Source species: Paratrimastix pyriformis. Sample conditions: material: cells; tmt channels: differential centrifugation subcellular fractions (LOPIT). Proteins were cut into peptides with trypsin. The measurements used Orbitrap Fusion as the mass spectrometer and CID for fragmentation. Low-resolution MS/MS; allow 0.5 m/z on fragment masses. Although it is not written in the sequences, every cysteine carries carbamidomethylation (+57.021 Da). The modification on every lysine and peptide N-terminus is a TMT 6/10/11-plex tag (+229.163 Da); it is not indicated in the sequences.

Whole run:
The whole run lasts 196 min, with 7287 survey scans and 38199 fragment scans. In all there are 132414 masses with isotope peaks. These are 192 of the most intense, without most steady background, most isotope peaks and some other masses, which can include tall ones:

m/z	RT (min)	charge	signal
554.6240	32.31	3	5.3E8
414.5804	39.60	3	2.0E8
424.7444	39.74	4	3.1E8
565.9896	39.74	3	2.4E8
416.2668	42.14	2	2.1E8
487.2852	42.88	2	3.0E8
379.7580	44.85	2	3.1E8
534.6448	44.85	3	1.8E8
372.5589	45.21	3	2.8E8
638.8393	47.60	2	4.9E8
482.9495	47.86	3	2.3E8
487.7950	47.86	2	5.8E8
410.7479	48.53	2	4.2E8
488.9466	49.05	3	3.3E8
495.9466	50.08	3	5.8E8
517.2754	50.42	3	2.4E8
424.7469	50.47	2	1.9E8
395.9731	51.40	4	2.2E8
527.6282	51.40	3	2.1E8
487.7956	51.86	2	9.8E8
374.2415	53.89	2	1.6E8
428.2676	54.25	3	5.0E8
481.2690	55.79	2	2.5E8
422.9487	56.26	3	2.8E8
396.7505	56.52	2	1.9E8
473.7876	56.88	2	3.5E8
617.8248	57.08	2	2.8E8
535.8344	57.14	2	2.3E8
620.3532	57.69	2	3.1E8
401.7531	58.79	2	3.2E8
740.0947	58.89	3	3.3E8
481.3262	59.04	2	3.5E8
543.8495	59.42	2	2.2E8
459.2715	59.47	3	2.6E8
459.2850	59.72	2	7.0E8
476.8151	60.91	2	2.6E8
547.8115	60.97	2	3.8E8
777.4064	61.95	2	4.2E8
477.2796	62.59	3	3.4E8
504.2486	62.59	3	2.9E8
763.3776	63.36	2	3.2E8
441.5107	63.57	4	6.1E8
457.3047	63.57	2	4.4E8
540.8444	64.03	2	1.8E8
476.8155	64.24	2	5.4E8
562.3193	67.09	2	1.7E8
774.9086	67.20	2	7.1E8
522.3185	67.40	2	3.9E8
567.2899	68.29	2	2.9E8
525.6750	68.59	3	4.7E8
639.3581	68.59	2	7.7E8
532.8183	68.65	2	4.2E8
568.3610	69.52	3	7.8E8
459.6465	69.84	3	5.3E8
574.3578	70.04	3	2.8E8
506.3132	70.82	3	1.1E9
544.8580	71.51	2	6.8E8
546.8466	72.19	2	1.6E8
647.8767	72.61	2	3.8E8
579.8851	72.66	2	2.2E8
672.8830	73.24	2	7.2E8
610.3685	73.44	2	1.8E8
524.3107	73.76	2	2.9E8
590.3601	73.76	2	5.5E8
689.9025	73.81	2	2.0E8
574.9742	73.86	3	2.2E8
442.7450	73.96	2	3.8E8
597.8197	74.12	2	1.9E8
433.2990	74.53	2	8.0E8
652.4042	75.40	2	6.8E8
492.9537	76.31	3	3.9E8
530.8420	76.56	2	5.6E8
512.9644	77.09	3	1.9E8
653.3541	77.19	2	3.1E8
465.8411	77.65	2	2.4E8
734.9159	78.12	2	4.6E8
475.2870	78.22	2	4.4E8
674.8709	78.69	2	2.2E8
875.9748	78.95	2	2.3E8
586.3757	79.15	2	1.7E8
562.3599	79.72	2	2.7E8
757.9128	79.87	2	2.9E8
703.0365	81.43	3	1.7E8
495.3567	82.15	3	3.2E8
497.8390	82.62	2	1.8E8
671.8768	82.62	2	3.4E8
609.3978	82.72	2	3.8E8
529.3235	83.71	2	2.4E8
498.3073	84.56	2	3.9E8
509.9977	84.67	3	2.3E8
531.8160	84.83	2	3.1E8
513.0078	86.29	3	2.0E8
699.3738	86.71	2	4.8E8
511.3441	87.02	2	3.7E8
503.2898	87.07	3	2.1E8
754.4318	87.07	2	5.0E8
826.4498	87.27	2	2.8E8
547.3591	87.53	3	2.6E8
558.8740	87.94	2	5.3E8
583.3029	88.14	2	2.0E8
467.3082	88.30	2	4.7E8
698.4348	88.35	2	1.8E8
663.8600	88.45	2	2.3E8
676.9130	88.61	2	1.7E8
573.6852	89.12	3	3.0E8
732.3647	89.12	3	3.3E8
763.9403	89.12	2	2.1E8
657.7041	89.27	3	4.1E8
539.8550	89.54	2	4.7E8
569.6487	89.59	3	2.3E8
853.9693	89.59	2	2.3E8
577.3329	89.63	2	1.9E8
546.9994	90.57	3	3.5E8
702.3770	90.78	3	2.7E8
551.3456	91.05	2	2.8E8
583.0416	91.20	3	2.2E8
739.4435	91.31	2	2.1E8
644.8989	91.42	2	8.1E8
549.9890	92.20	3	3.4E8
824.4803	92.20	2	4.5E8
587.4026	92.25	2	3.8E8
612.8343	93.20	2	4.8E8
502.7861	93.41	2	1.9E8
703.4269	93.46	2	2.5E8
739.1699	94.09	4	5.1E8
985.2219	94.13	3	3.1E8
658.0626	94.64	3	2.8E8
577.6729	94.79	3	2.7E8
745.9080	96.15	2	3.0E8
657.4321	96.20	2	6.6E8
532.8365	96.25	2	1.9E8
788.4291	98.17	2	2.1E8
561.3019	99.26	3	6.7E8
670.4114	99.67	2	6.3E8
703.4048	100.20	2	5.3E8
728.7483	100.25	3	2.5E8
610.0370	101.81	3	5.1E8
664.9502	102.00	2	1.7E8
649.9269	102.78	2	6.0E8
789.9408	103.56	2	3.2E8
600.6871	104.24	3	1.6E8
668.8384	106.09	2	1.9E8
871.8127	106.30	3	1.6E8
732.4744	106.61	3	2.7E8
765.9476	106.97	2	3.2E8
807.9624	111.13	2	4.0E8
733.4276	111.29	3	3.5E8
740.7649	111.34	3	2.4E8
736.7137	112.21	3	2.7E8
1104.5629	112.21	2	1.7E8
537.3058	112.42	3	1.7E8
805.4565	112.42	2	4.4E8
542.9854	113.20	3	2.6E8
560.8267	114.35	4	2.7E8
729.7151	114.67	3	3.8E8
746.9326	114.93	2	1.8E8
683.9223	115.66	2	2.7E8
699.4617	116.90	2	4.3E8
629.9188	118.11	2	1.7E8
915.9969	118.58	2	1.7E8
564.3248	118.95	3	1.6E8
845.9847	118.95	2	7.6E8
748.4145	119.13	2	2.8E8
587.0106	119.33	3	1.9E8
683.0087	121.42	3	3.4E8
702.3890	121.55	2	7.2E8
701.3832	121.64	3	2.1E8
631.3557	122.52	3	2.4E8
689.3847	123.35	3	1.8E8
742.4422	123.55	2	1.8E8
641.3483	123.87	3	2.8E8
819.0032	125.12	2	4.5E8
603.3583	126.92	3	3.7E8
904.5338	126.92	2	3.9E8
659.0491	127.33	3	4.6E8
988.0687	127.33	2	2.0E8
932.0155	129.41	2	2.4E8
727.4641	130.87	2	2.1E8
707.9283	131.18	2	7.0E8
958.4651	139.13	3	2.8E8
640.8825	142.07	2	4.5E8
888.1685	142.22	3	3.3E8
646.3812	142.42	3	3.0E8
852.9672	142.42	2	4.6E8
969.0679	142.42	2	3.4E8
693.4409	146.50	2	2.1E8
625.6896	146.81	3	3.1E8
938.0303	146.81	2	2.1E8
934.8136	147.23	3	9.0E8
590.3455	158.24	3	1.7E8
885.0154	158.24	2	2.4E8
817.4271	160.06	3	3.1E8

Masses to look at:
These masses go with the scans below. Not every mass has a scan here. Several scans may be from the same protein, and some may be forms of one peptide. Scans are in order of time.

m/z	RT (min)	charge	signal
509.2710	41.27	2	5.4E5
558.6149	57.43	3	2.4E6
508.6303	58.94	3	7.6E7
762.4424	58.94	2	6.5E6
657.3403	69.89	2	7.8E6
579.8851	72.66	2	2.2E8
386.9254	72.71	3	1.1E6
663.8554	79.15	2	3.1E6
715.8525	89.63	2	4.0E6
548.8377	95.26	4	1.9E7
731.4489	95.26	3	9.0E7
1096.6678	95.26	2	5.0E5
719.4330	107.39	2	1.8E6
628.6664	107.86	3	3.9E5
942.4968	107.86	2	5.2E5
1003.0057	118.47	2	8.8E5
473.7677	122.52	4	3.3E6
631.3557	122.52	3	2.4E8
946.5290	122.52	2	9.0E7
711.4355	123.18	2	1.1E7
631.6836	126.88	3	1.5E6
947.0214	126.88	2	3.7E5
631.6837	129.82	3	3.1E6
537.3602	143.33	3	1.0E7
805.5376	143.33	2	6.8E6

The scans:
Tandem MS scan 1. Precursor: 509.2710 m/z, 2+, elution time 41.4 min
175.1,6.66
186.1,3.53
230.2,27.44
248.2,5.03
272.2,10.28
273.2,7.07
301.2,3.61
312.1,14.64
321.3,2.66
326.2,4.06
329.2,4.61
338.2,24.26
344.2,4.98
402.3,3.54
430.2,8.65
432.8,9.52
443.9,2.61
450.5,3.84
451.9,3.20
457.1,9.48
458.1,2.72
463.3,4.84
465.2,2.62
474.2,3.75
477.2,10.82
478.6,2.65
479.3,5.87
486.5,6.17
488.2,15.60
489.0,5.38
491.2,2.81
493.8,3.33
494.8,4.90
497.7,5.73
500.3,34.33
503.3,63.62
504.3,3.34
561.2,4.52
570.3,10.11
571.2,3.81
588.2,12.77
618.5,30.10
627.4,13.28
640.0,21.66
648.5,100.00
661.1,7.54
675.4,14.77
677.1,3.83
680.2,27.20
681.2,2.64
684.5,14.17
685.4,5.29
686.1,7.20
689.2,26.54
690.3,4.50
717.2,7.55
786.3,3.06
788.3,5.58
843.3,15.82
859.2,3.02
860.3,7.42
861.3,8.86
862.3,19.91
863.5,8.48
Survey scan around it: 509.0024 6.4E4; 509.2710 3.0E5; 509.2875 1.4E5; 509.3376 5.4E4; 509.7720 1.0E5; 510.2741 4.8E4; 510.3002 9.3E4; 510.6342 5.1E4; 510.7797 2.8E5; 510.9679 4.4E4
Plausible peptides:
* AEMGAPGR, probability 99%
Matched peaks: y1+ (175.1), b1+ (301.2), y3-NH3+ (312.1), y3+ (329.2), b2+ (430.2), y5+ (457.1), y5+ isotope (458.1), precursor-H2O++ (500.3), b3+ (561.2), y6+ (588.2), b5+ (689.2), b5+ isotope (690.3), y7+ (717.2), b6+ (786.3), b7+ (843.3)

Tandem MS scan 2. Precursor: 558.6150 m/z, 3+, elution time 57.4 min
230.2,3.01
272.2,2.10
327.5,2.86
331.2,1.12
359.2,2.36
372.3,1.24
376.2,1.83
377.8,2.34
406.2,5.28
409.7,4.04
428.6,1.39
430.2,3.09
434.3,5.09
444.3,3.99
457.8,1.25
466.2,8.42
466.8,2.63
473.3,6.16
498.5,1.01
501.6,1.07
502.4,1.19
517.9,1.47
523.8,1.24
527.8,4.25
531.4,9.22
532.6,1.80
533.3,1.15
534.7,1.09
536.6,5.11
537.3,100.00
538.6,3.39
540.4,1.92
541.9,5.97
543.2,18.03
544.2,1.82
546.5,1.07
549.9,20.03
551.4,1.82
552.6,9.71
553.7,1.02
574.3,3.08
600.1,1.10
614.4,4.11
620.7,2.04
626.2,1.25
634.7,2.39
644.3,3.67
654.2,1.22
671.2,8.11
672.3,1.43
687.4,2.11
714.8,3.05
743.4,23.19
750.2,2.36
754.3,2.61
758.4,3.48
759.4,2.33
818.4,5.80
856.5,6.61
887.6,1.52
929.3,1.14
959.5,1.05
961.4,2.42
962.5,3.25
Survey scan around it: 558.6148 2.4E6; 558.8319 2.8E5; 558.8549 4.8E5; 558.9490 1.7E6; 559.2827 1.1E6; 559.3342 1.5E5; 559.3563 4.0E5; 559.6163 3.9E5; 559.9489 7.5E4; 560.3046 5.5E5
Plausible peptides:
* ALEAEIM[Oxidation]QHCAR, probability 99%
Matched peaks: y3+ (406.2), y6++ (409.7), y7++ (466.2), y4+ (543.2), y4+ isotope (544.2), precursor-H2O+++ (552.6), b4+ (614.4), y5+ (671.2), y5+ isotope (672.3), y11++ (687.4), b10++ (714.8), b5+ (743.4), y6+ (818.4), b6+ (856.5)

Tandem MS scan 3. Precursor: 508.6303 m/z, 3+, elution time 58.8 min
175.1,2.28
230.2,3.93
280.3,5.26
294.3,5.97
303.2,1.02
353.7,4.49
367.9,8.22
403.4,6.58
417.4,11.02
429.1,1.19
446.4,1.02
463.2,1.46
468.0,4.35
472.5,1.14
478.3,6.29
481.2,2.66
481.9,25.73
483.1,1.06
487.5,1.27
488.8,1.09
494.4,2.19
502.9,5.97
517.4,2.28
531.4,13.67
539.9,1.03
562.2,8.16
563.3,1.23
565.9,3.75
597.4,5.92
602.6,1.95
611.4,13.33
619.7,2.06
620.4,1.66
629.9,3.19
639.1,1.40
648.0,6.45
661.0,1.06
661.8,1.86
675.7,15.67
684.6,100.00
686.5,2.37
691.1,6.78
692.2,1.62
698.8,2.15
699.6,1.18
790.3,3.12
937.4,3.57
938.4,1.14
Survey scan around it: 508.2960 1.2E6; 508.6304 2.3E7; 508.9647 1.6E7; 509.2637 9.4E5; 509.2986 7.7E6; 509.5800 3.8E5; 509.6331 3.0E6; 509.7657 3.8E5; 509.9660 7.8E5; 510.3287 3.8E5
Plausible peptides:
* KFVEVCQR, probability 99%
Matched peaks: y1+ (175.1), b1++ (294.3), b2++ (367.9), b3++ (417.4), b4++ (481.9), b5++ (531.4), y4+ (562.2), y4+ isotope (563.3), b6++ (611.4), b7++ (675.7), y5+ (691.1), y5+ isotope (692.2), y6+ (790.3), y7+ (937.4), y7+ isotope (938.4)

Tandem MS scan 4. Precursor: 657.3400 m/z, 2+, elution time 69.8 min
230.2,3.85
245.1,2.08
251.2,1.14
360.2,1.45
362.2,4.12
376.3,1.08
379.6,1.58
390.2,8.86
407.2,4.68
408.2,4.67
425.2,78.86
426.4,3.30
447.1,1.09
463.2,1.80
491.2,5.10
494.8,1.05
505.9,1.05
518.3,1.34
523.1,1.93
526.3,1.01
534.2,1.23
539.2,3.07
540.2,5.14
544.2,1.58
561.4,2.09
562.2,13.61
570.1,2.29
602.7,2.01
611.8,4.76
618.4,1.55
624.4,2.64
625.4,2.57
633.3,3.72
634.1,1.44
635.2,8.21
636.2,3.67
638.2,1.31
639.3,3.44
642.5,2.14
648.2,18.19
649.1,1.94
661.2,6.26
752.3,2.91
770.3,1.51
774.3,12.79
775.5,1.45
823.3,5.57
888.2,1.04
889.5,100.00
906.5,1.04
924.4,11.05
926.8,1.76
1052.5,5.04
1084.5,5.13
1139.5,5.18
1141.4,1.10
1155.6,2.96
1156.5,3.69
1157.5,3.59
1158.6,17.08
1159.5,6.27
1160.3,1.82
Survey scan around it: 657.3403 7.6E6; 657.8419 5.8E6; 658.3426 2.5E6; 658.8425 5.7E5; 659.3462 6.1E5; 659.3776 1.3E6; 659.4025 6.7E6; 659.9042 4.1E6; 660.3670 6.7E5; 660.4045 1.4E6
Plausible peptides:
* CTAVLDYSR, probability 99%
Matched peaks: y2-NH3+ (245.1), a1+ (362.2), b1+ (390.2), y3-H2O+ (407.2), y3+ (425.2), y3+ isotope (426.4), b2+ (491.2), y4+ (540.2), b3+ (562.2), a4+ (633.3), y5-H2O+ (635.2), precursor-H2O++ (648.2), b4+ (661.2), y6+ (752.3), b5+ (774.3), b5+ isotope (775.5), y7+ (823.3), b6+ (889.5), y8+ (924.4), b7+ (1052.5), b8+ (1139.5)

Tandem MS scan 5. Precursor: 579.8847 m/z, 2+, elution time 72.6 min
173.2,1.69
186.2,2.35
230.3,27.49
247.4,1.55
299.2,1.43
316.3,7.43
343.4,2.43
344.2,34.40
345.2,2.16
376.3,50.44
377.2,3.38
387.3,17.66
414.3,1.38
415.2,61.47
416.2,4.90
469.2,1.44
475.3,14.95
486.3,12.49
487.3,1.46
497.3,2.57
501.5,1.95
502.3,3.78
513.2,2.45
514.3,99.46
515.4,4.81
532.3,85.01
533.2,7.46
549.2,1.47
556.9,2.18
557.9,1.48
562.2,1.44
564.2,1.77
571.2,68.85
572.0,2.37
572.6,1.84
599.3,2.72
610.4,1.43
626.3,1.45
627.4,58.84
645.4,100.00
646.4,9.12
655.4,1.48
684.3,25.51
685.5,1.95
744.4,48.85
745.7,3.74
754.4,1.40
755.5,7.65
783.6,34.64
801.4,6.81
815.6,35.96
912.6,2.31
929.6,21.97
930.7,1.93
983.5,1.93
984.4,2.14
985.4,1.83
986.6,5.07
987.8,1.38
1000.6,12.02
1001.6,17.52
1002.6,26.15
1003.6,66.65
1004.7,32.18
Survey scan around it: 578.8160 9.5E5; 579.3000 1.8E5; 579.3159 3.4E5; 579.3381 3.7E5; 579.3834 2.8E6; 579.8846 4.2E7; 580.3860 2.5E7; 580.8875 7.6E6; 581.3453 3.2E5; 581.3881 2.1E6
Plausible peptides:
* NAVLGVK, probability 99%
Matched peaks: a1+ (316.3), b1+ (344.2), y1+ (376.3), y1+ isotope (377.2), a2+ (387.3), b2+ (415.2), b2+ isotope (416.2), y2+ (475.3), a3+ (486.3), b3-NH3+ (497.3), b3+ (514.3), y3+ (532.3), y3+ isotope (533.2), precursor-H2O++ (571.2), a4+ (599.3), b4+ (627.4), y4+ (645.4), y4+ isotope (646.4), b5+ (684.3), y5+ (744.4), a6+ (755.5), b6+ (783.6), y6+ (815.6)

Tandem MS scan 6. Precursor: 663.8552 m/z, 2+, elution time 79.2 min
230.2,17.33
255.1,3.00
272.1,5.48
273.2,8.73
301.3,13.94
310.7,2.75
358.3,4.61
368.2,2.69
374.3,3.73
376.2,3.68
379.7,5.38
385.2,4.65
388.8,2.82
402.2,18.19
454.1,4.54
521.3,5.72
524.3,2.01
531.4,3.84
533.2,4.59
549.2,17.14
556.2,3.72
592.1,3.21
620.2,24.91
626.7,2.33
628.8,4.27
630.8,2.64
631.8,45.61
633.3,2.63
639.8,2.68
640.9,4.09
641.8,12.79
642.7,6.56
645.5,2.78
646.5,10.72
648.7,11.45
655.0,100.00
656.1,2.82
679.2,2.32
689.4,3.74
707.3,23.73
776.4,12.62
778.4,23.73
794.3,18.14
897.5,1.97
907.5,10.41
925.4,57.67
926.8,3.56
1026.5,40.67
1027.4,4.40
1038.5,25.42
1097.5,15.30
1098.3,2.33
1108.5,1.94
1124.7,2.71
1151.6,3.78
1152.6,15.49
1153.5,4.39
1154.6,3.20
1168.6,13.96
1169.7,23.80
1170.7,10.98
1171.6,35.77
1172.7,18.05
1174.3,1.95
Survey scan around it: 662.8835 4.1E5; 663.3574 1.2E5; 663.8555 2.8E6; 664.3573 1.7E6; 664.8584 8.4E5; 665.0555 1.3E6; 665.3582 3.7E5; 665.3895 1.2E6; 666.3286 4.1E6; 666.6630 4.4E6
Plausible peptides:
* ATFASSMINR, probability 99%
Matched peaks: y2-NH3+ (272.1), a1+ (273.2), y5++ (310.7), a2+ (374.3), y3+ or b2+ (402.2), a3+ (521.3), b3-H2O+ (531.4), y4+ (533.2), b3+ (549.2), y5+ or b4+ (620.2), precursor-H2O++ (655.0), y6+ or b5+ (707.3), b6-H2O+ (776.4), y7+ (778.4), b6+ (794.3), b7-H2O+ or y8-H2O+ (907.5), y8+ (925.4), y9+ (1026.5), y9+ isotope (1027.4), b8+ (1038.5), b9+ (1152.6), b9+ isotope (1153.5)

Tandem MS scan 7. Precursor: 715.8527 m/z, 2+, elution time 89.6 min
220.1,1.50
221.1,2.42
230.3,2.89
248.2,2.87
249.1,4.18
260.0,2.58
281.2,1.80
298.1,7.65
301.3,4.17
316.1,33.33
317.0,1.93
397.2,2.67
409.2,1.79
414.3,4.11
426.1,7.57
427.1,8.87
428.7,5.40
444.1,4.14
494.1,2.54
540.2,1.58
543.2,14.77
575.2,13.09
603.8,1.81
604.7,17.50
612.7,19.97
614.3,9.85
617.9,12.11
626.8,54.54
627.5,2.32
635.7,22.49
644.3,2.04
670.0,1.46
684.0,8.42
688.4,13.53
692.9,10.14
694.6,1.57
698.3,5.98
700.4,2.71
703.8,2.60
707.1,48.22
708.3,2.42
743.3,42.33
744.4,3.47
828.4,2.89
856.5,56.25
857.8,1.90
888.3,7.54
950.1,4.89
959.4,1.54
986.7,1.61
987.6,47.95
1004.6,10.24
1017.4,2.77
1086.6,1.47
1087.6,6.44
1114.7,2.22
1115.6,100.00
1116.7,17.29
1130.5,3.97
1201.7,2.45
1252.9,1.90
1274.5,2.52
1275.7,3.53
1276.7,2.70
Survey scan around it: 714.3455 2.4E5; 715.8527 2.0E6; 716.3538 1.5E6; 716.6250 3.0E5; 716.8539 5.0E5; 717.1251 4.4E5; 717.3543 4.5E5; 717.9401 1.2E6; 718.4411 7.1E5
Against scan 2, this peptide measures about 243.13 Da lighter. The peaks in common include that scan's b4+, b5+ and b6+. Moved by the same mass: that scan's y6+ to 575.2 (y4+ here).
Plausible peptides:
* ALEAEIMQHC, probability 99%
Matched peaks: y2-H2O+ (298.1), b1+ (301.3), y2+ (316.1), b2+ (414.3), y3-H2O+ (426.1), y3-NH3+ (427.1), y3+ (444.1), b3+ (543.2), y4+ (575.2), b4+ (614.3), b9-H2O++ (617.9), b9++ (626.8), y5+ (688.4), precursor-H2O++ (707.1), b5+ (743.3), b5+ isotope (744.4), a6+ (828.4), b6+ (856.5), y7+ (888.3), b7+ (987.6), y8+ (1017.4), a8+ (1087.6), b8+ (1115.6), b8+ isotope (1116.7), y9+ (1130.5)

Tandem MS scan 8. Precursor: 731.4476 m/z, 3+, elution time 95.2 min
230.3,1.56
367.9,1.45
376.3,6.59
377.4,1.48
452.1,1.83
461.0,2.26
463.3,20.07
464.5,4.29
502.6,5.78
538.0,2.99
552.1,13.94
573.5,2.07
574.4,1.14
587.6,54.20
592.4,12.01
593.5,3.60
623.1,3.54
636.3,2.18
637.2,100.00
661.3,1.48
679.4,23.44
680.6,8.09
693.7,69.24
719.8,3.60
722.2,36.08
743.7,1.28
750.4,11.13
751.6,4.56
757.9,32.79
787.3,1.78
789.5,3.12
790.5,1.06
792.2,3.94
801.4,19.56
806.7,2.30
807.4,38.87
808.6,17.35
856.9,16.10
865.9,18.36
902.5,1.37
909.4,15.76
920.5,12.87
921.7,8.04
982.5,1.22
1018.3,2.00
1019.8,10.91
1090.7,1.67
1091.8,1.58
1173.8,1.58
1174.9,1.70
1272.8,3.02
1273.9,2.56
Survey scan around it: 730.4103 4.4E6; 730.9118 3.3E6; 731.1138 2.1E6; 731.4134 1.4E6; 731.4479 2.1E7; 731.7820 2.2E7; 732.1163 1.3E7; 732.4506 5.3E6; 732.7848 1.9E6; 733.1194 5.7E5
Plausible peptides:
* FKPATVAVIGASESK, probability 99%
Matched peaks: y1+ (376.3), y7++ (461.0), y2+ (463.3), y2+ isotope (464.5), b5++ (502.6), b6++ (552.1), b7++ (587.6), y3+ (592.4), y3+ isotope (593.5), b8++ (637.2), y4+ (679.4), y4+ isotope (680.6), b9++ (693.7), b10++ (722.2), y5+ (750.4), y5+ isotope (751.6), b11++ (757.9), y6-H2O+ (789.5), y6-H2O+ isotope (790.5), b12-H2O++ (792.2), b12++ (801.4), y6+ (807.4), y6+ isotope (808.6), b13-H2O++ or b13-NH3++ (856.9), b13++ (865.9), b14++ (909.4), y7+ (920.5), y7+ isotope (921.7), y8+ (1019.8), y9+ (1090.7), b7+ (1173.8), b8+ (1272.8), b8+ isotope (1273.9)

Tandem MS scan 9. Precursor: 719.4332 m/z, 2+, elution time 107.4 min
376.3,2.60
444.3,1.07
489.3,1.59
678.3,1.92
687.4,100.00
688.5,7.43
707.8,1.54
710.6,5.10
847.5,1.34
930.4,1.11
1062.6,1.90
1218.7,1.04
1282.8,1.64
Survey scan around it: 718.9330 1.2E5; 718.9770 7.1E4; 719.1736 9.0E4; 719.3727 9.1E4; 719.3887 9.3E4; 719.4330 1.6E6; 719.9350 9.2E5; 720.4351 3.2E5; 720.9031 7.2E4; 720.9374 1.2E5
Plausible peptides:
* TLM[Oxidation]MNLLK, probability 80%
* TLMM[Oxidation]NLLK, probability 5%
Positional isomers that this scan does not fully resolve.
Matched peaks (first sequence): y1+ (376.3), b2+ (444.3), y2+ (489.3), precursor-H2O++ (710.6), y5+ (847.5), b7+ (1062.6)

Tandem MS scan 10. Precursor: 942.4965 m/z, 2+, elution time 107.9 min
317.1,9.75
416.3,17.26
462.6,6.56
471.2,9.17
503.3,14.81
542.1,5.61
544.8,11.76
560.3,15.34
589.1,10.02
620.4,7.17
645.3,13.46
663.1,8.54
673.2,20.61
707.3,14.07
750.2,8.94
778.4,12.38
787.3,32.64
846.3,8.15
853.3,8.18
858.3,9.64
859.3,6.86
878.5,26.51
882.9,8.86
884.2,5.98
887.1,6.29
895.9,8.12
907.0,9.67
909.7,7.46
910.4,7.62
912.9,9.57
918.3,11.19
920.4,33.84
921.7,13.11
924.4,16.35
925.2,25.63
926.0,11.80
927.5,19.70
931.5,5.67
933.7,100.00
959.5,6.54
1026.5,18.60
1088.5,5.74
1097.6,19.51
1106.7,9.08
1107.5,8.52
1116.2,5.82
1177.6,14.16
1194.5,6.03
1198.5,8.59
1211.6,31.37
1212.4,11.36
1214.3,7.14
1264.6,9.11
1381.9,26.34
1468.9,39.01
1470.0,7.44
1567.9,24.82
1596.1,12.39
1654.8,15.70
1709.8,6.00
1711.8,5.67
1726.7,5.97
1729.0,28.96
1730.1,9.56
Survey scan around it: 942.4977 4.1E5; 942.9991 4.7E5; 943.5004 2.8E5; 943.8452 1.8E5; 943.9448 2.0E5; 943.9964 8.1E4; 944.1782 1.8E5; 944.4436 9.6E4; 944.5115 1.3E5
Relative to scan 6, this peptide measures about 557.28 Da heavier. The peaks in common include that scan's y7+ and y9+. Shifted by that mass: that scan's b3+ to 1106.7 (b9+ here), b8+ to 1596.1 (b14+ here), b9+ to 1709.8 (b15+ here).
Plausible peptides:
* SVSGLNATFASSMINR, probability 99%
Matched peaks: b1+ (317.1), b2+ (416.3), b3+ (503.3), b4-H2O+ (542.1), b4+ (560.3), y5+ (620.4), a5+ (645.3), y12++ (663.1), b5+ (673.2), y6+ (707.3), y7+ (778.4), b6+ (787.3), b7+ (858.3), b7+ isotope (859.3), a8+ (931.5), precursor-H2O++ (933.7), b8+ (959.5), y9+ (1026.5), b9-H2O+ (1088.5), y10+ (1097.6), b9+ (1106.7), b10+ (1177.6), y11-NH3+ (1194.5), y11+ (1211.6), y11+ isotope (1212.4), b11+ (1264.6), y13+ (1381.9), y14+ (1468.9), y14+ isotope (1470.0), y15+ (1567.9), b14+ (1596.1), b15+ (1709.8)

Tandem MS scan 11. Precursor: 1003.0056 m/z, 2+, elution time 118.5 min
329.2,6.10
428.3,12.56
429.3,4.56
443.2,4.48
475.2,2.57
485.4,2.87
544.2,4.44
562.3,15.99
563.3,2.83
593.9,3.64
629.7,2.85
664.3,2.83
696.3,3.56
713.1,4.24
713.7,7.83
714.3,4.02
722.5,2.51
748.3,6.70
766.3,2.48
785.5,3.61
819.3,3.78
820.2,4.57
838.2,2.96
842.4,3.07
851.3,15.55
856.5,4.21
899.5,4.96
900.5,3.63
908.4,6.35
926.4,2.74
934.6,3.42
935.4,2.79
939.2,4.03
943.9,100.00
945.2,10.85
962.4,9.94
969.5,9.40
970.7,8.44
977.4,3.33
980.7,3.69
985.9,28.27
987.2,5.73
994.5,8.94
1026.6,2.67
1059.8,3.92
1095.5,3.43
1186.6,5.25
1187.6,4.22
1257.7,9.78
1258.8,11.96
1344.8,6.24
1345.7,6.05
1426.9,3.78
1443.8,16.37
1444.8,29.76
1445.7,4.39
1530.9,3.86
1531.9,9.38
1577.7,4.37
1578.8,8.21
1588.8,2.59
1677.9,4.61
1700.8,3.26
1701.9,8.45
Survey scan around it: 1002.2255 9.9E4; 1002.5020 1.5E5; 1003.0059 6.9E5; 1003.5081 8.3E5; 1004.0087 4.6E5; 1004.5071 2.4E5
Plausible peptides:
* VVGPNCLGCASVSGLNAT, probability 99%
Matched peaks: b1+ (329.2), b2+ (428.3), b2+ isotope (429.3), y5+ (475.2), b3+ (485.4), y6-H2O+ (544.2), y6+ (562.3), y6+ isotope (563.3), b6+ (856.5), y10-NH3+ (962.4), b7+ (969.5), b8+ (1026.6), b9+ (1186.6), b9+ isotope (1187.6), b10+ (1257.7), b11+ (1344.8), b11+ isotope (1345.7), b12-NH3+ (1426.9), b12+ (1443.8), b13+ (1530.9), y16+ (1577.7), b15+ (1700.8)

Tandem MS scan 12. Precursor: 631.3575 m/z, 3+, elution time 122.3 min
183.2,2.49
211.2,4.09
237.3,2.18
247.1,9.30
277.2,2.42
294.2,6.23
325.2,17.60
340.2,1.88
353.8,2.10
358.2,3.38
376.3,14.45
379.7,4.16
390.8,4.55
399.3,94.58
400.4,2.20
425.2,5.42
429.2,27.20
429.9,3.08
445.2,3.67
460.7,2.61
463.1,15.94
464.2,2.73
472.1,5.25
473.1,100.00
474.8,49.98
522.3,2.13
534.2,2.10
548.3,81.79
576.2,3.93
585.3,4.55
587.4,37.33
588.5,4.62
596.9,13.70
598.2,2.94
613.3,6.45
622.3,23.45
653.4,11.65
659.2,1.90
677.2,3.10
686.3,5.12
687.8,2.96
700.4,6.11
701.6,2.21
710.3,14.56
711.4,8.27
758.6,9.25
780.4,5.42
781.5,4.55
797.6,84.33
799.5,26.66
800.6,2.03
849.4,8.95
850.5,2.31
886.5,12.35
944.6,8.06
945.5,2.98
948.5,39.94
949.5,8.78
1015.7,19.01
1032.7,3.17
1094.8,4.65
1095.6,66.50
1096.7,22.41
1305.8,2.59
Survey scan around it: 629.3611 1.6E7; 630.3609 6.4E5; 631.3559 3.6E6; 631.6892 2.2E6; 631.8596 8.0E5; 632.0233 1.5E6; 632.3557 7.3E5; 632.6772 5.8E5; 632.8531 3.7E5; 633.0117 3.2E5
Plausible peptides:
* TPFGGCVFPINPK, probability 99%
Matched peaks: y2++ (237.3), y3++ (294.2), y1-H2O+ (358.2), y1+ (376.3), y5++ (399.3), b6++ (425.2), y2+ or y6++ (473.1), b7++ (474.8), y7++ (522.3), b8++ (548.3), y3+ (587.4), y3+ isotope (588.5), b9++ (596.9), b10++ (653.4), y4+ (700.4), b11++ (710.3), y5+ (797.6), b6+ (849.4), b6+ isotope (850.5), y6+ (944.6), y6+ isotope (945.5), b7+ (948.5), b7+ isotope (949.5), b8+ (1095.6), b8+ isotope (1096.7), b10+ (1305.8)

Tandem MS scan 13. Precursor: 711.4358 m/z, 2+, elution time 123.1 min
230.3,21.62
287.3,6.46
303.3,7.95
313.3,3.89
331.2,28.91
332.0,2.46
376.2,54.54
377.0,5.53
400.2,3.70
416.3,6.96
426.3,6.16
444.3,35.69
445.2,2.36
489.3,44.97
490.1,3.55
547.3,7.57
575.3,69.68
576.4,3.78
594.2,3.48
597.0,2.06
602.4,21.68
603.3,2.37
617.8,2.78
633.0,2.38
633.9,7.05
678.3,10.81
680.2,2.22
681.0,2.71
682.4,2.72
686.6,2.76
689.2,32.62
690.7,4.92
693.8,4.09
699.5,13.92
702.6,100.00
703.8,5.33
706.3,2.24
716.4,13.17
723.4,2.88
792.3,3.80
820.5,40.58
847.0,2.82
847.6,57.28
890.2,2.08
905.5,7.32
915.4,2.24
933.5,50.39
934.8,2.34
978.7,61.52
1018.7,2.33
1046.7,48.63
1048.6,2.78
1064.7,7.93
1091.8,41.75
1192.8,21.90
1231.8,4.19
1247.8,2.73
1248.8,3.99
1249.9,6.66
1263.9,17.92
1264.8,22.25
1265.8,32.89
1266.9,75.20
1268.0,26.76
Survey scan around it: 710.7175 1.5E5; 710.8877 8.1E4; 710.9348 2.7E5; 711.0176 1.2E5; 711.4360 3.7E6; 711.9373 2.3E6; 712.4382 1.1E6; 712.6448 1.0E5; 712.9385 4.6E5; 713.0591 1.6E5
Plausible peptides:
* TLMMNLLK, probability 99%
Matched peaks: a1+ (303.3), b1+ (331.2), y1+ (376.2), a2+ (416.3), b2-H2O+ (426.3), b2+ (444.3), b2+ isotope (445.2), y2+ (489.3), a3+ (547.3), b3+ (575.3), b3+ isotope (576.4), y3+ (602.4), y3+ isotope (603.3), a4+ (678.3), y4-NH3+ (699.5), precursor-H2O++ (702.6), b4+ (706.3), y4+ (716.4), b5+ (820.5), y5+ (847.6), a6+ (905.5), b6-H2O+ (915.4), b6+ (933.5), y6+ (978.7), b7+ (1046.7), y7+ (1091.8)

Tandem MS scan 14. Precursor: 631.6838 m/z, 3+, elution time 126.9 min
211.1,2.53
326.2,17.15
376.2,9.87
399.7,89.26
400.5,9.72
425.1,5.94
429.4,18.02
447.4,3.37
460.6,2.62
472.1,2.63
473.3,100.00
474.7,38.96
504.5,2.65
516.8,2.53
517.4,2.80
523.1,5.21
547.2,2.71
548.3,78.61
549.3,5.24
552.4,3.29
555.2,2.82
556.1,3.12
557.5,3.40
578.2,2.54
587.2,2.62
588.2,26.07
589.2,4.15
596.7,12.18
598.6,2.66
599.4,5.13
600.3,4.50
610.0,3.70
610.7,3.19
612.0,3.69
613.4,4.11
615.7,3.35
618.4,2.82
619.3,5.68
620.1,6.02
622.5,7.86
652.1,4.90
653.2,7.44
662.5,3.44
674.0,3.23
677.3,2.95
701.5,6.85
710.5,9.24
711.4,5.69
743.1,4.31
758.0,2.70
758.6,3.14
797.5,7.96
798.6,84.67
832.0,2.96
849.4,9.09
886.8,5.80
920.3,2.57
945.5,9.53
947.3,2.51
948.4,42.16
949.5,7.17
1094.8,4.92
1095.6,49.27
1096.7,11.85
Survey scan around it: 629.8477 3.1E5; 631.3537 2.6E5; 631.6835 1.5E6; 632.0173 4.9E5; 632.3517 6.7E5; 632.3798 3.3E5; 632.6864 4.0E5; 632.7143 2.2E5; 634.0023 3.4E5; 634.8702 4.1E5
Against scan 12, this peptide measures about 0.98 Da heavier. Recurring here: scan 12's b6+, b7+, b7++, b8+, b8++, b9++, y1+ and y5++.
Plausible peptides:
* TPFGGCVFPIN[Deamidated]PK, probability 98%
Matched peaks: y1+ (376.2), y5++ (399.7), y2+ (473.3), b7++ (474.7), b8++ (548.3), y3+ (588.2), y3+ isotope (589.2), b9++ (596.7), y4+ (701.5), y5+ (798.6), b6+ (849.4), y6+ (945.5), b7+ (948.4), b7+ isotope (949.5), b8+ (1095.6), b8+ isotope (1096.7)

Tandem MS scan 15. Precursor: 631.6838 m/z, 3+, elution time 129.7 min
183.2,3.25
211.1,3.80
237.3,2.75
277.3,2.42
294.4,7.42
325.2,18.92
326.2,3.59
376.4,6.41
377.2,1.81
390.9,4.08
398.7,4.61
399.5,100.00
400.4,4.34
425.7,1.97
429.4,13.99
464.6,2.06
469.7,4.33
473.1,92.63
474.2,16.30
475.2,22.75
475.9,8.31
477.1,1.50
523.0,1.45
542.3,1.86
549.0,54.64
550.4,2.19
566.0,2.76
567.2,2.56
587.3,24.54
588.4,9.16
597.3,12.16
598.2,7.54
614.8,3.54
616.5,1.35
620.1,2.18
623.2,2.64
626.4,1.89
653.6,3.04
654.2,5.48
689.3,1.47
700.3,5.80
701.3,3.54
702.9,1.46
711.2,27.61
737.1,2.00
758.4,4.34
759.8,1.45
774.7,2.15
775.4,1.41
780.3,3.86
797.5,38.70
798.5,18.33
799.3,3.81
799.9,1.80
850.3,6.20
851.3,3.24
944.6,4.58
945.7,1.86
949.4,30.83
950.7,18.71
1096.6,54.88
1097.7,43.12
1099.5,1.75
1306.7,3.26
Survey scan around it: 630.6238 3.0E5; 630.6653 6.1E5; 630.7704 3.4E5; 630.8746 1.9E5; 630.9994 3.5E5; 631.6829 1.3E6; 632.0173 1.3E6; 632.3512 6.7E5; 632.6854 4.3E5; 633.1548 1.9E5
Plausible peptides: unidentified

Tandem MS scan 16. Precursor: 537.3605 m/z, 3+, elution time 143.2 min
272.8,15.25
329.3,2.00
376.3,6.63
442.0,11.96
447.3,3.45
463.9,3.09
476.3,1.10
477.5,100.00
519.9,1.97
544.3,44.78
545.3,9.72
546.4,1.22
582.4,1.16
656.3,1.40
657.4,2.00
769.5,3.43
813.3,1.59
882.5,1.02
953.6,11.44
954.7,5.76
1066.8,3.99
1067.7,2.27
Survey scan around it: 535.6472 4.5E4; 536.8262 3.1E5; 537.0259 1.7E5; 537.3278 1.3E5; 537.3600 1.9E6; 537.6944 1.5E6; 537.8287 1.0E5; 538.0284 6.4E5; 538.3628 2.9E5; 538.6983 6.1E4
Plausible peptides:
* IELAIIAIPAK, probability 99%
Matched peaks: y3++ (272.8), y4++ (329.3), b6++ (442.0), y2+ (447.3), b7++ (477.5), y3+ (544.3), y3+ isotope (545.3), y4+ (657.4), b5+ (769.5), b6+ (882.5), b7+ (953.6), y7+ (954.7), b8+ (1066.8), b8+ isotope (1067.7)

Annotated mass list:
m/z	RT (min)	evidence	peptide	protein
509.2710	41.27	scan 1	AEMGAPGR	Acetyl-CoA synthetase (A0ABQ8UX06)
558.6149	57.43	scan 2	ALEAEIM[Oxidation]QHCAR	Acetyl-CoA synthetase (A0ABQ8UX06)
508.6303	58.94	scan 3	KFVEVCQR	Acetyl-CoA synthetase (A0ABQ8UX06)
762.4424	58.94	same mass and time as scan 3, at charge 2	KFVEVCQR	Acetyl-CoA synthetase (A0ABQ8UX06)
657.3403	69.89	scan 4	CTAVLDYSR	Acetyl-CoA synthetase (A0ABQ8UX06)
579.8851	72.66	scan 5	NAVLGVK	Acetyl-CoA synthetase (A0ABQ8UX06)
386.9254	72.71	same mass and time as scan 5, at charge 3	NAVLGVK	Acetyl-CoA synthetase (A0ABQ8UX06)
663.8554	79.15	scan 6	ATFASSMINR	Acetyl-CoA synthetase (A0ABQ8UX06)
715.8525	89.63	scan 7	ALEAEIMQHC	Acetyl-CoA synthetase (A0ABQ8UX06)
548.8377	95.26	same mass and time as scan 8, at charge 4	FKPATVAVIGASESK	Acetyl-CoA synthetase (A0ABQ8UX06)
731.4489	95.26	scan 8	FKPATVAVIGASESK	Acetyl-CoA synthetase (A0ABQ8UX06)
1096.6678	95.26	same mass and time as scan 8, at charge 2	FKPATVAVIGASESK	Acetyl-CoA synthetase (A0ABQ8UX06)
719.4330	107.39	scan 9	TLM[Oxidation]MNLLK (site uncertain)	Acetyl-CoA synthetase (A0ABQ8UX06)
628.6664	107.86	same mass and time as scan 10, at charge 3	SVSGLNATFASSMINR	Acetyl-CoA synthetase (A0ABQ8UX06)
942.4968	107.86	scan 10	SVSGLNATFASSMINR	Acetyl-CoA synthetase (A0ABQ8UX06)
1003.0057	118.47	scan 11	VVGPNCLGCASVSGLNAT	Acetyl-CoA synthetase (A0ABQ8UX06)
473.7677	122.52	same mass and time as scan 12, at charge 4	TPFGGCVFPINPK	Acetyl-CoA synthetase (A0ABQ8UX06)
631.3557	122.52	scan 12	TPFGGCVFPINPK	Acetyl-CoA synthetase (A0ABQ8UX06)
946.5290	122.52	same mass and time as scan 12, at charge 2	TPFGGCVFPINPK	Acetyl-CoA synthetase (A0ABQ8UX06)
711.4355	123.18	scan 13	TLMMNLLK	Acetyl-CoA synthetase (A0ABQ8UX06)
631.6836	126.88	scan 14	TPFGGCVFPIN[Deamidated]PK	Acetyl-CoA synthetase (A0ABQ8UX06)
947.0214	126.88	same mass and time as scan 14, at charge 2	TPFGGCVFPIN[Deamidated]PK	Acetyl-CoA synthetase (A0ABQ8UX06)
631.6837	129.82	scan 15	unlabelled	-
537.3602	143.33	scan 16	IELAIIAIPAK	Acetyl-CoA synthetase (A0ABQ8UX06)
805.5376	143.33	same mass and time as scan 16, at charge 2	IELAIIAIPAK	Acetyl-CoA synthetase (A0ABQ8UX06)

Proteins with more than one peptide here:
- Scans 1, 2, 3, 4, 5, 6, 7, 8, 9, 10, 11, 12, 13, 14 and 16: 13 peptides of Acetyl-CoA synthetase (PAPYR_1269, A0ABQ8UX06). These scans cover residues 142-156, 161-181, 183-189, 201-211, 236-255, 260-285, 298-306 and 354-361 of its 862 residues.